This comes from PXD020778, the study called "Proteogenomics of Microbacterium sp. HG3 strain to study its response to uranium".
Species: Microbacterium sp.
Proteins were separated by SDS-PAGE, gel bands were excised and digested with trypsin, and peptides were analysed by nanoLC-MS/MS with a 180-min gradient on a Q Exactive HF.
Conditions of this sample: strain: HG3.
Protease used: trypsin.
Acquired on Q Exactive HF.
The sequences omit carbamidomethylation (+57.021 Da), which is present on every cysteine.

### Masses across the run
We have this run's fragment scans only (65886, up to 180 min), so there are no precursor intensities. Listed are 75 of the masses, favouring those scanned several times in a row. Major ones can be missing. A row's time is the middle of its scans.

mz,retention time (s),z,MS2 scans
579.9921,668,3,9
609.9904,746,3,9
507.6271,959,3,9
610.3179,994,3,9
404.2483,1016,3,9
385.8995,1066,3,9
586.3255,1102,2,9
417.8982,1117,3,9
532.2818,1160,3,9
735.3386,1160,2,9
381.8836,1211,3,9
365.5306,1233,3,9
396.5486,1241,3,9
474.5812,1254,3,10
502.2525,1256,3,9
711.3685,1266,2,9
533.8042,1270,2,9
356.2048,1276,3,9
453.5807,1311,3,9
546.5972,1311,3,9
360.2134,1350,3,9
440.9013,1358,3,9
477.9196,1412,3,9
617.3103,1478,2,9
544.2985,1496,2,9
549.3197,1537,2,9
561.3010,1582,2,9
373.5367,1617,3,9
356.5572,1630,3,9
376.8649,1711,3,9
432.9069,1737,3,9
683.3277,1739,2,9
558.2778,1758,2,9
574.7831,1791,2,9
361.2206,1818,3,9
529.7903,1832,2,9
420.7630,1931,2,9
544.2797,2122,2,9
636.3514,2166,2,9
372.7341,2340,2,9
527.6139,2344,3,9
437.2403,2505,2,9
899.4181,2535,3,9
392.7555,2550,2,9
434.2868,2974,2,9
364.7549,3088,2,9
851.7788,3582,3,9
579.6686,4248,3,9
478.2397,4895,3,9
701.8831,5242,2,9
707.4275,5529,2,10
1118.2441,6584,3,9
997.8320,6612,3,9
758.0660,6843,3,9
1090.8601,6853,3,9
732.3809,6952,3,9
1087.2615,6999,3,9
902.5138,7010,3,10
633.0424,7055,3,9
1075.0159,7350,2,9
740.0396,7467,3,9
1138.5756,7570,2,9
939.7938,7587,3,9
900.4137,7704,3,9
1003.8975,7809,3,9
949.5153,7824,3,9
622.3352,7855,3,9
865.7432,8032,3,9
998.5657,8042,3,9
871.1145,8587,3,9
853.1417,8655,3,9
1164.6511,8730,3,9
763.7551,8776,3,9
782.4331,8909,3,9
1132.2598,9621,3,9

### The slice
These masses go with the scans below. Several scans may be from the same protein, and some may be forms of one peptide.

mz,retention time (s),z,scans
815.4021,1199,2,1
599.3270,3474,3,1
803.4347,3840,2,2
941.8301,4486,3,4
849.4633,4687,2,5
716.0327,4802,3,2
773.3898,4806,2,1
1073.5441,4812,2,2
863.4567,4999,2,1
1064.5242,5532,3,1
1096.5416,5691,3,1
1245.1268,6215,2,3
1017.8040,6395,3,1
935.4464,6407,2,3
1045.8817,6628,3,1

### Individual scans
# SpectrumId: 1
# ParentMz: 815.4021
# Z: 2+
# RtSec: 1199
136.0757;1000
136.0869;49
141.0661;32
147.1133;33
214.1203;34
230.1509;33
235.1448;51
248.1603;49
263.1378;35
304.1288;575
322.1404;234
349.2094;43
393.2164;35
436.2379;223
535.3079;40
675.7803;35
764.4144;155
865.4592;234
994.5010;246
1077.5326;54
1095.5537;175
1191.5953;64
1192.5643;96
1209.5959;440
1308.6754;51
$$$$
Likeliest peptide: GTYVNTETGTAVSTTK
Reliability: firm, 99%
Source protein: Cysteine protease (MLI01_16170, A0A4Y4B7M9, Microbacterium maritypicum)
Peak annotations: 136.0757: imm Y, 304.1288: b3-H2O, 1209.5959: y12, 994.5010: y10, 865.4592: y9, 322.1404: b3, 436.2379: y4, 1095.5537: y11, 764.4144: y8, 1192.5643: y12-NH3, 1191.5953: y12-H2O, 1077.5326: y11-H2O, 235.1448: internal YV-CO, 1308.6754: y13, 248.1603: y2, 349.2094: y3, 535.3079: y5, 263.1378: internal YV, 214.1203: internal VN, 230.1509: y2-H2O, 147.1133: y1, 141.0661: b2-H2O

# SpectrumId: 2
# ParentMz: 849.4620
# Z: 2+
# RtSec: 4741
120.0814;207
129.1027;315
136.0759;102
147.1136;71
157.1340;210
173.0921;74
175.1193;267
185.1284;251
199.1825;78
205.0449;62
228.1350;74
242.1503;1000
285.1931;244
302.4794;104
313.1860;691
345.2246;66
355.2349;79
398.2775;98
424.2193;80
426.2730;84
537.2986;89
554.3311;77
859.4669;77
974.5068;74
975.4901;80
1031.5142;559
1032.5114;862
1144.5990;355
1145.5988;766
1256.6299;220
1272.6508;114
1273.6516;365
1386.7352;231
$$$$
Likeliest peptide: ALGALQLGDDSAAGLGIR
Reliability: firm, 99%
Source protein: Iron chelate uptake ABC transporter family permease subunit (PWF71_01900, A0AAJ6ARF1, Microbacterium maritypicum)
Peak annotations: 242.1503: b3, 313.1860: b4, 1031.5142: y11, 1144.5990: y12, 175.1193: y1, 185.1284: b2, 285.1931: a4, 157.1340: a2, 1272.6508: y13, 398.2775: a5, 537.2986: b6-NH3, 426.2730: b5, 355.2349: internal LQL, 859.4669: y9, 554.3311: b6, 228.1350: internal GLG, 345.2246: y3

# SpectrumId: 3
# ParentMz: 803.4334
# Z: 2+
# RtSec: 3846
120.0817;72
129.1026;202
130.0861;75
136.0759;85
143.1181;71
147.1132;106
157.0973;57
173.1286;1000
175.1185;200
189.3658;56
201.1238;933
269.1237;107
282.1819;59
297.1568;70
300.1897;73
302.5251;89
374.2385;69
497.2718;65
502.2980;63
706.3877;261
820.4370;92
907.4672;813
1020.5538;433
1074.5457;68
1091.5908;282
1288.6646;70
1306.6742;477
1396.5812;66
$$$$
Likeliest peptide: SLVGGTAISNGFQNLK
Reliability: firm, 99%
Source protein: Cysteine protease (MLI01_16170, A0A4Y4B7M9, Microbacterium maritypicum)
Peak annotations: 173.1286: a2, 201.1238: b2, 907.4672: y8, 1306.6742: y13, 1020.5538: y9, 1091.5908: y10, 706.3877: y6, 129.1026: y1-H2O, 147.1132: y1, 820.4370: y7, 130.0861: y1-NH3, 300.1897: b3, 120.0817: imm F, 1288.6646: y13-H2O, 374.2385: y3, 1074.5457: y10-NH3, 497.2718: b6-H2O, 502.2980: y4, 282.1819: b3-H2O, 157.0973: internal VG

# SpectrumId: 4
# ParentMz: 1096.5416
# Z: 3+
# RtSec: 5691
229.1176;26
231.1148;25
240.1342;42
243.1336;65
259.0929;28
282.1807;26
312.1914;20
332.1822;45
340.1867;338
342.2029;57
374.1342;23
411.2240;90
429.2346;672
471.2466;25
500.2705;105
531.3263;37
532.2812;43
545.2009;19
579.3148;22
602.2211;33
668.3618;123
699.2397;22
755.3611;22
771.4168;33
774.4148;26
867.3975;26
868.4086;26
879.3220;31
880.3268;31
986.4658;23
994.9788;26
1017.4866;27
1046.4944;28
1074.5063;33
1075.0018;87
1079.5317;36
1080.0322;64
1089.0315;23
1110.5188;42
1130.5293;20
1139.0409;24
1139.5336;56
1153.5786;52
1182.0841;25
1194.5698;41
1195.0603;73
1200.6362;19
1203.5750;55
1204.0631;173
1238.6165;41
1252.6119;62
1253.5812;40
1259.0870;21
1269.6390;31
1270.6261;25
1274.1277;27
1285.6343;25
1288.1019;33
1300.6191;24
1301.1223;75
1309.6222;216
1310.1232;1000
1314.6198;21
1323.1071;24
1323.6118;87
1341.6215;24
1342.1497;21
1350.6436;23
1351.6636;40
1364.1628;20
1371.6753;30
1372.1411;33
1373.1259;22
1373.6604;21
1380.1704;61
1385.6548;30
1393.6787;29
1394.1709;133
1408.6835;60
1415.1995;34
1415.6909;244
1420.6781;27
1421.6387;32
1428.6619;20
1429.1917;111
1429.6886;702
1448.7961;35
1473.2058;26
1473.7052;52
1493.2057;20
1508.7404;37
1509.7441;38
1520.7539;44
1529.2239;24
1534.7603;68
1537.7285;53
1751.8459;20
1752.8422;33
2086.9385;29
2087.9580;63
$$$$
Likeliest peptide: IVEEGGPELADRLEDEGYDRFLDPAAPIEA via the M+1 peak
Reliability: good, 90%
Peak annotations: 1310.1232: b23 2+, 1429.6886: b26 2+, 429.2346: y4, 340.1867: internal PEL, 1394.1709: b25 2+, 668.3618: y7, 500.2705: y5, 411.2240: y4-H2O, 1301.1223: b23-H2O 2+, 1534.7603: y14, 243.1336: internal EL, 1080.0322: y19-H2O 2+, 2087.9580: b19, 1252.6119: b22 2+, 1380.1704: y25 2+, 1408.6835: y26 2+, 342.2029: b3, 1537.7285: y28 2+, 1473.7052: y27 2+ M+1, 332.1822: y3, 240.1342: internal PAA, 1238.6165: y22 2+, 1351.6636: y24 2+, 1752.8422: b16, 1371.6753: y25-NH3 2+, 1385.6548: b25-NH3 2+, 259.0929: internal EE, 1420.6781: b26-H2O 2+, 1473.2058: y27 2+, 229.1176: internal VE, 868.4086: b16-NH3 2+, 282.1807: internal API, 1182.0841: y21 2+, 471.2466: b4, 1529.2239: y28-NH3 2+, 1089.0315: y19 2+, 579.3148: internal PAAPIE

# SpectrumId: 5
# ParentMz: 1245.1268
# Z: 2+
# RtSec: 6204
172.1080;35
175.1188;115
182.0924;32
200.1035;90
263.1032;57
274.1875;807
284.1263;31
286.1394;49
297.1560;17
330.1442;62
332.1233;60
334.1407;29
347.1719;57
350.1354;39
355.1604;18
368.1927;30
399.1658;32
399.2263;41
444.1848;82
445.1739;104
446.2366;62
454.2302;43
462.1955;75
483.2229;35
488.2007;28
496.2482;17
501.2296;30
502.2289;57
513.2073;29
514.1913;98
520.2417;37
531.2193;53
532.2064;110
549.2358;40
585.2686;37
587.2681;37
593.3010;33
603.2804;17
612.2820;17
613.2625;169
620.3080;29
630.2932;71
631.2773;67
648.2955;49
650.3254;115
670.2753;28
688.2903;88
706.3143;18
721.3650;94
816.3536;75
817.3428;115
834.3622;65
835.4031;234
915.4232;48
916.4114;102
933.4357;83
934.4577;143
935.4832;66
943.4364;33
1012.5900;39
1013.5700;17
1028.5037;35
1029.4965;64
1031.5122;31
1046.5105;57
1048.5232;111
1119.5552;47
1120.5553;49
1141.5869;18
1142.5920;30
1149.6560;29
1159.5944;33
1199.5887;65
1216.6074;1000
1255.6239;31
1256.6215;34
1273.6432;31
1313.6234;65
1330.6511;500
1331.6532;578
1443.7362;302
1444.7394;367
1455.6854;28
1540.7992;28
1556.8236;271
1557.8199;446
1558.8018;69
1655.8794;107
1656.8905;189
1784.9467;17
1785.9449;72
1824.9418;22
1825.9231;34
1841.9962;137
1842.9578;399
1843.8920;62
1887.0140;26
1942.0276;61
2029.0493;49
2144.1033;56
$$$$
Likeliest peptide: QAFDSVGEVLLNPANVNAGFGDVR
Reliability: firm, 99%
Source protein: Extracellular solute-binding protein (PWF71_13310, A0AAJ5V9D1, Microbacterium maritypicum)
Peak annotations: 1216.6074: y12, 274.1875: y2, 1331.6532: y13 M+1, 1330.6511: y13, 1557.8199: y15 M+1, 1444.7394: y14 M+1, 1443.7362: y14, 1556.8236: y15, 835.4031: y8, 1656.8905: y16 M+1, 934.4577: y9, 650.3254: y6, 175.1188: y1, 817.3428: b8-NH3, 1048.5232: y10, 532.2064: b5-NH3, 1655.8794: y16, 445.1739: b4-NH3, 916.4114: b9-NH3, 721.3650: y7, 200.1035: b2, 688.2903: b7-NH3, 933.4357: b9, 444.1848: b4-H2O, 462.1955: b4, 816.3536: b8-H2O, 630.2932: b6-H2O, 631.2773: b6-NH3, 1313.6234: y13-NH3, 834.3622: b8, 1199.5887: y12-NH3, 1029.4965: b10-NH3, 330.1442: b3-NH3, 446.2366: y4, 332.1233: internal FDS-H2O, 1046.5105: b10, 263.1032: internal FD, 347.1719: b3, 531.2193: b5-H2O, 1120.5553: y11 M+1, 286.1394: internal VGE, 648.2955: b6, 915.4232: b9-H2O, 1119.5552: y11, 399.2263: internal GEVL, 549.2358: b5, 350.1354: internal FDS, 1028.5037: b10-H2O, 172.1080: a2, 1256.6215: b12-NH3, 1159.5944: b11, 593.3010: y5, 182.0924: b2-H2O, 1273.6432: b12, 1255.6239: b12-H2O, 1142.5920: b11-NH3, 334.1407: internal AFD, 620.3080: a6, 1824.9418: y18-NH3, 1141.5869: b11-H2O, 1784.9467: y17, 496.2482: internal PANVN

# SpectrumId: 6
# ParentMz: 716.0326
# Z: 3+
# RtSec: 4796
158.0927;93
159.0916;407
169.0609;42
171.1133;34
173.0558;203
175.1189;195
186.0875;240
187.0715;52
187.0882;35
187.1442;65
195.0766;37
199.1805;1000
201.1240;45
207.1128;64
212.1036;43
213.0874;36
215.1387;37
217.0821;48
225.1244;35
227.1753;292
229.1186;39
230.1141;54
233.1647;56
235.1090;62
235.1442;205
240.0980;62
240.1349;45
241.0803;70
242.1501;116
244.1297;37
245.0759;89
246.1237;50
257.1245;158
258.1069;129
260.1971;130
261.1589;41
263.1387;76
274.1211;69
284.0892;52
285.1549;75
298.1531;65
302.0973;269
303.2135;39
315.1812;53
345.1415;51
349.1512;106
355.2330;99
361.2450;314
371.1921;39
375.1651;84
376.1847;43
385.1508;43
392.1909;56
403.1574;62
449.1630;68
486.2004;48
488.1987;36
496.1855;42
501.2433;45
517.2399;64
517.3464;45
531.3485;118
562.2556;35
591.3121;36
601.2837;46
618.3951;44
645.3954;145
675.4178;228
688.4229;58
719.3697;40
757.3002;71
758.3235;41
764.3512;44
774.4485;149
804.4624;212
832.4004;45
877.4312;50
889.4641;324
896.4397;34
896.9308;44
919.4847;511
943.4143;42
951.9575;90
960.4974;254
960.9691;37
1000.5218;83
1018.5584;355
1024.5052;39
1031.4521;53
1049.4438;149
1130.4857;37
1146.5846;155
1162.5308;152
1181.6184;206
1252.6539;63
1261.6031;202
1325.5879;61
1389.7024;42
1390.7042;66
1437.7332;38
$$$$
Likeliest peptide: LLQESWKDWADENGITIK
Reliability: firm, 99%
Source protein: Extracellular solute-binding protein (PWF71_13310, A0AAJ5V9D1, Microbacterium maritypicum)
Peak annotations: 199.1805: a2, 159.0916: imm W, 889.4641: y8, 361.2450: y3, 227.1753: b2, 960.4974: y9, 1261.6031: y11, 1146.5846: y10, 774.4485: y7, 645.3954: y6, 260.1971: y2, 531.3485: y5, 355.2330: b3, 951.9575: y16-NH3 2+, 1000.5218: b8, 285.1549: internal NGI, 1390.7042: y12 M+1, 517.2399: internal SWKD, 345.1415: internal QES, 501.2433: internal KDWA, 1389.7024: y12, 371.1921: internal LQE, 896.4397: y15 2+

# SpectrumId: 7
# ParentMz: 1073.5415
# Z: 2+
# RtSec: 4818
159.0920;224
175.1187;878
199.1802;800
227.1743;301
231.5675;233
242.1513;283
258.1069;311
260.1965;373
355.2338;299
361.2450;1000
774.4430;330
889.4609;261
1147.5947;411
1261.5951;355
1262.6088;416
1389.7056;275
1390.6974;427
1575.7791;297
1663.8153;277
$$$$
The same neutral mass as scan 6, in a different charge state and at about the same time. Recurring here: that scan's b2, b3, y2, y3, y7, y8, y11 and y12.
Likeliest peptide: LLQESWKDWADENGITIK
Reliability: firm, 99%
Source protein: Extracellular solute-binding protein (PWF71_13310, A0AAJ5V9D1, Microbacterium maritypicum)
Peak annotations: 361.2450: y3, 199.1802: a2, 1390.6974: y12 M+1, 1262.6088: y11 M+1, 260.1965: y2, 1261.5951: y11, 774.4430: y7, 258.1069: internal QE, 227.1743: b2, 355.2338: b3, 1575.7791: y13, 242.1513: internal LQ, 1389.7056: y12, 889.4609: y8, 159.0920: imm W

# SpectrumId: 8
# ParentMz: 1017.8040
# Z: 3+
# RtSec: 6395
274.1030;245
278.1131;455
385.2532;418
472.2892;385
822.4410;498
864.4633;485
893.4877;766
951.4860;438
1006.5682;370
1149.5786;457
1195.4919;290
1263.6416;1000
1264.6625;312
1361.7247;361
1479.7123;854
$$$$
Likeliest peptide: TAVMDQFDGMVYNVTDGGPTSSSAFSPLR via the M+1 peak
Reliability: good, 90%
Source protein: Cysteine protease (MLI01_16170, A0A4Y4B7M9, Microbacterium maritypicum)
Peak annotations: 1263.6416: y13, 1479.7123: y15, 864.4633: y8, 1149.5786: y11, 278.1131: internal YN, 951.4860: y9, 385.2532: y3, 472.2892: y4, 1195.4919: b11, 274.1030: internal TDG

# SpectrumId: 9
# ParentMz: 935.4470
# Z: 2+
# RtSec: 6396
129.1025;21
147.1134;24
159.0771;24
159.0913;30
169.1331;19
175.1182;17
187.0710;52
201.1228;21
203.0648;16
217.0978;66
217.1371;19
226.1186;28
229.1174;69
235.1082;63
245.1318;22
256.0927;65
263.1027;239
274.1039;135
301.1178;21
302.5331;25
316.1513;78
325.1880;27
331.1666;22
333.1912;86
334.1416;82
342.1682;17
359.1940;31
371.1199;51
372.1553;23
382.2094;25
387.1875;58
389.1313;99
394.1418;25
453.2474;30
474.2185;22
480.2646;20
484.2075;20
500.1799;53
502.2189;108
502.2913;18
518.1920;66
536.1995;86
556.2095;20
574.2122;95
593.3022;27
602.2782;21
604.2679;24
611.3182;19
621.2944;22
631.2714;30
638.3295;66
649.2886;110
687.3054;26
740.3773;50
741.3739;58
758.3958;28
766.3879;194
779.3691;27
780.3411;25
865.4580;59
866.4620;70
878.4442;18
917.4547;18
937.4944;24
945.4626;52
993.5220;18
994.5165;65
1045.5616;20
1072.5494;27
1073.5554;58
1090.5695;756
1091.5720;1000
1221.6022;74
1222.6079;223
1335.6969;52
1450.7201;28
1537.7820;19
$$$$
Likeliest peptide: FDASDLMPGAVGAGTFWK
Reliability: firm, 99%
Source protein: Extracellular solute-binding protein (PWF71_13310, A0AAJ5V9D1, Microbacterium maritypicum)
Peak annotations: 1091.5720: y11 M+1, 1090.5695: y11, 263.1027: b2, 766.3879: y7, 274.1039: internal DAS, 649.2886: b6, 389.1313: internal DASD, 536.1995: b5, 333.1912: y2, 334.1416: b3, 316.1513: internal SDL, 1221.6022: y12, 518.1920: b5-H2O, 638.3295: y5, 256.0927: internal DAS-H2O, 235.1082: a2, 865.4580: y8, 1073.5554: y11-NH3, 387.1875: internal ASDL, 453.2474: internal PGAVGA, 159.0913: imm W, 631.2714: b6-H2O, 226.1186: internal PGA, 1072.5494: y11-H2O, 325.1880: internal PGAV, 382.2094: internal PGAVG, 147.1134: y1, 621.2944: y5-NH3, 129.1025: y1-H2O, 480.2646: y3, 611.3182: y12 2+, 993.5220: y10

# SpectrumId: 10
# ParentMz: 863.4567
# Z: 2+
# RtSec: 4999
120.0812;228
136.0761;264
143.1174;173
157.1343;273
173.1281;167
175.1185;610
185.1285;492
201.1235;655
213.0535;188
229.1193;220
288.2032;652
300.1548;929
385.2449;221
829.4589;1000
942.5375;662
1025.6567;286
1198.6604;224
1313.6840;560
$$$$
Likeliest peptide: LADIDQQIAQLNDLR
Reliability: firm, 99%
Peak annotations: 829.4589: y7, 300.1548: b3, 942.5375: y8, 201.1235: internal DI-CO, 288.2032: y2, 175.1185: y1, 1313.6840: y11, 185.1285: b2, 157.1343: a2, 1198.6604: y10, 229.1193: internal DI

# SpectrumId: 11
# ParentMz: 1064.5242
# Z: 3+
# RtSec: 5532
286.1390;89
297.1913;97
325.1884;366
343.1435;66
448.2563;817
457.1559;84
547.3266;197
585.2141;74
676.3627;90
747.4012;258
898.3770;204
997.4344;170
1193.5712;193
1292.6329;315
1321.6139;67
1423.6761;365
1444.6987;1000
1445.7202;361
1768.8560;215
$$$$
Likeliest peptide: LTKGDEYTVDAVMPNIPDDEQLAEVPFGK
Reliability: good, 90%
Source protein: Cysteine protease (MLI01_16170, A0A4Y4B7M9, Microbacterium maritypicum)
Peak annotations: 1444.6987: y13, 448.2563: y4, 325.1884: internal PNI, 1423.6761: b13, 1292.6329: b12, 747.4012: y7, 1768.8560: y16, 547.3266: y5, 1193.5712: b11, 676.3627: y6, 286.1390: internal VDA, 457.1559: internal PDDE, 585.2141: internal PDDEQ, 343.1435: internal MPN

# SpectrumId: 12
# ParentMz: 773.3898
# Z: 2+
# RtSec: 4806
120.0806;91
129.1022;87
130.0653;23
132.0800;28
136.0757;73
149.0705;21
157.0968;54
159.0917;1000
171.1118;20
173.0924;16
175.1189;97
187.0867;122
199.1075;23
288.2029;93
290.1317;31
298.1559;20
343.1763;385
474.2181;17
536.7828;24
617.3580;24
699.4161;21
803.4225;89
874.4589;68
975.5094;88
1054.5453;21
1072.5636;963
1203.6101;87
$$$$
Likeliest peptide: GVWMPTAGELSEIR
Reliability: firm, 99%
Source protein: Cysteine protease (MLI01_16170, A0A4Y4B7M9, Microbacterium maritypicum)
Peak annotations: 159.0917: imm W, 1072.5636: y10, 343.1763: b3, 175.1189: y1, 288.2029: y2, 803.4225: y7, 975.5094: y9, 129.1022: a2, 1203.6101: y11, 874.4589: y8, 157.0968: b2, 617.3580: y5, 536.7828: y10 2+, 199.1075: internal PT, 1054.5453: y10-H2O, 171.1118: internal PT-CO, 474.2181: b4, 173.0924: internal TA

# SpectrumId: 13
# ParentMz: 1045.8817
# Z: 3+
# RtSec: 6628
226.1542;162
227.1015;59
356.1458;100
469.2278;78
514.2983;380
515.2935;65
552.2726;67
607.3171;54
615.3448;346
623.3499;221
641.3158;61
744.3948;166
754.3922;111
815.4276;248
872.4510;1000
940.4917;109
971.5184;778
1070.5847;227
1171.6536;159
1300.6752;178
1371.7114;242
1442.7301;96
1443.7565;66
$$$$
Likeliest peptide: VSMPKPSNVPEELTALAAETVVGAETPIER
Reliability: good, 90%
Source protein: Cysteine protease (MLI01_16170, A0A4Y4B7M9, Microbacterium maritypicum)
Peak annotations: 872.4510: y8, 971.5184: y9, 514.2983: y4, 615.3448: y5, 815.4276: y7, 1371.7114: y13, 1070.5847: y10, 623.3499: internal PKPSNV, 1300.6752: y12, 744.3948: y6, 226.1542: internal PK, 940.4917: b9, 356.1458: internal PEE, 469.2278: internal PEEL, 641.3158: internal PEELTA, 227.1015: internal PE

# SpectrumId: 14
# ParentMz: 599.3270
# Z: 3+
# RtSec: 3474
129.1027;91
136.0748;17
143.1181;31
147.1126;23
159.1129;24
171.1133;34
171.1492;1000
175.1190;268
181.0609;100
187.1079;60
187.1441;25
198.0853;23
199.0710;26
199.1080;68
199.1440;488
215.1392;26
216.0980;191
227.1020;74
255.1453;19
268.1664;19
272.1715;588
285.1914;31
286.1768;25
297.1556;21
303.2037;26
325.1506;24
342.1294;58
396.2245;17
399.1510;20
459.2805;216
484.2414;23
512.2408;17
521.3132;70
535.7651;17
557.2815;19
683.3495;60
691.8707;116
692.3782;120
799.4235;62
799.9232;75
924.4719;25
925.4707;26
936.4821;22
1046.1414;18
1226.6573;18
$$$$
Likeliest peptide: VVSQPEDGLALLDAGRR
Reliability: good, 90%
Source protein: Alanine racemase (NMQ05_05570, A0ACD4B9L0, Microbacterium maritypicum)
Peak annotations: 171.1492: a2, 199.1440: b2, 175.1190: y1, 459.2805: y4, 216.0980: internal SQ, 692.3782: y13 2+ M+1, 691.8707: y13 2+, 799.9232: y15 2+ M+1, 227.1020: internal PE, 521.3132: y10 2+, 199.1080: internal PE-CO, 799.4235: y15 2+, 187.1079: internal VS, 342.1294: internal PED, 171.1133: internal GL, 143.1181: internal GL-CO, 925.4707: b9, 286.1768: b3, 159.1129: internal VS-CO, 399.1510: internal PEDG, 268.1664: b3-H2O, 557.2815: y5-NH3, 396.2245: b4-H2O

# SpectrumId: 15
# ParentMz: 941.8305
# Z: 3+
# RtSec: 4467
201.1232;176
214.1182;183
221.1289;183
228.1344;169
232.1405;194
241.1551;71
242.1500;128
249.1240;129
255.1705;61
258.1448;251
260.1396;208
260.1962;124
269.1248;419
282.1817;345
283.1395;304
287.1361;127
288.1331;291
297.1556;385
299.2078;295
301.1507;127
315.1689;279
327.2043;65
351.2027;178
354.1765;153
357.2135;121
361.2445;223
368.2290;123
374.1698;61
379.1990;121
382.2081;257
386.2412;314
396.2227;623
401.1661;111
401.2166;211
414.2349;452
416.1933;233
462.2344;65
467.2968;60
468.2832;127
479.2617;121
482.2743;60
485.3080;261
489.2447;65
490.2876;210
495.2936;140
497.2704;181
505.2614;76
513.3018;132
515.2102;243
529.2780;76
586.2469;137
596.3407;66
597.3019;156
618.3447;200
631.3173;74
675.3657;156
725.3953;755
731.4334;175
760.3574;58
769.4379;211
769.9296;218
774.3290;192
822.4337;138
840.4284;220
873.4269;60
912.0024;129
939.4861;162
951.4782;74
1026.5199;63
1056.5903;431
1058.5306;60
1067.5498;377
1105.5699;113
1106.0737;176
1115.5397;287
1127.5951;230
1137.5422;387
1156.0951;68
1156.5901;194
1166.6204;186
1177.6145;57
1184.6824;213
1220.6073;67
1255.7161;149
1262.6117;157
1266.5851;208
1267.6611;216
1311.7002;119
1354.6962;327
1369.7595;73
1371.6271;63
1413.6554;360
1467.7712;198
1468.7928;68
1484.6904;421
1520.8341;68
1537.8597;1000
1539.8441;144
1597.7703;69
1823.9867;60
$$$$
Likeliest peptide: VSLGGVTSANN[+0.9840]GLDPANAKDPILQETIK
Reliability: good, 85%
Close rivals: VSLGGVTSAN[+0.9840]NGLDPANAKDPILQETIK [speculative, 10%]
The fragments leave the site open.
Source protein: Extracellular solute-binding protein (PWF71_13310, A0AAJ5V9D1, Microbacterium maritypicum)
Peak annotations for the leading candidate: 1537.8597: y14, 396.2227: b5-H2O, 414.2349: b5, 1056.5903: y9, 282.1817: b3-H2O, 386.2412: a5, 283.1395: internal PAN, 315.1689: internal AKD, 485.3080: a6, 258.1448: internal SLG, 361.2445: y3, 1184.6824: y10, 769.4379: y14 2+, 490.2876: y4, 618.3447: y5, 214.1182: internal GGV, 1106.0737: y21 2+ M+1, 731.4334: y6, 228.1344: internal LGG, 597.3019: internal PANAKD, 354.1765: internal PANA, 1255.7161: y11, 495.2936: b6-H2O, 513.3018: b6, 912.0024: y17 2+, 260.1962: y2, 357.2135: b4, 1105.5699: y21 2+, 401.1661: internal N[+0.9840]GLD, 1369.7595: y12, 1156.0951: y22 2+, 1520.8341: y14-NH3, 596.3407: b7-H2O, 327.2043: internal LGGV, 1026.5199: y19 2+, 374.1698: internal TSAN, 482.2743: internal PANAK, 1058.5306: b12

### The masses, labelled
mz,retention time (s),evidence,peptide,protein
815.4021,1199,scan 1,GTYVNTETGTAVSTTK,Cysteine protease (A0A4Y4B7M9)
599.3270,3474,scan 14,VVSQPEDGLALLDAGRR,Alanine racemase (A0ACD4B9L0)
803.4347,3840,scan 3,SLVGGTAISNGFQNLK,Cysteine protease (A0A4Y4B7M9)
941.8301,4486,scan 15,VSLGGVTSANN[+0.9840]GLDPANAKDPILQETIK (site uncertain),Extracellular solute-binding protein (A0AAJ5V9D1)
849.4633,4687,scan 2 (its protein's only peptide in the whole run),ALGALQLGDDSAAGLGIR,Iron chelate uptake ABC transporter family permease subunit (A0AAJ6ARF1) (rests on one peptide)
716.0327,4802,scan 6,LLQESWKDWADENGITIK,Extracellular solute-binding protein (A0AAJ5V9D1)
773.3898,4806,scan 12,GVWMPTAGELSEIR,Cysteine protease (A0A4Y4B7M9)
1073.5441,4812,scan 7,LLQESWKDWADENGITIK,Extracellular solute-binding protein (A0AAJ5V9D1)
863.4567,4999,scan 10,LADIDQQIAQLNDLR,-
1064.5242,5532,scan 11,LTKGDEYTVDAVMPNIPDDEQLAEVPFGK,Cysteine protease (A0A4Y4B7M9)
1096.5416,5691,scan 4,IVEEGGPELADRLEDEGYDRFLDPAAPIEA via the M+1 peak,-
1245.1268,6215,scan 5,QAFDSVGEVLLNPANVNAGFGDVR,Extracellular solute-binding protein (A0AAJ5V9D1)
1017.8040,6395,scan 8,TAVMDQFDGMVYNVTDGGPTSSSAFSPLR via the M+1 peak,Cysteine protease (A0A4Y4B7M9)
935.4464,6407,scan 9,FDASDLMPGAVGAGTFWK,Extracellular solute-binding protein (A0AAJ5V9D1)
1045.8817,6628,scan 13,VSMPKPSNVPEELTALAAETVVGAETPIER,Cysteine protease (A0A4Y4B7M9)

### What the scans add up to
- Scans 1, 3, 8, 11, 12 and 13: 6 peptides of Cysteine protease (MLI01_16170, A0A4Y4B7M9, Microbacterium maritypicum). These scans cover residues 302-330, 353-366, 378-452 and 755-770 of its 798 residues.
- Scans 5, 6, 7, 9 and 15: 4 peptides of Extracellular solute-binding protein (PWF71_13310, A0AAJ5V9D1, Microbacterium maritypicum). These scans cover residues 58-75, 243-266, 358-385 and 396-413 of its 438 residues.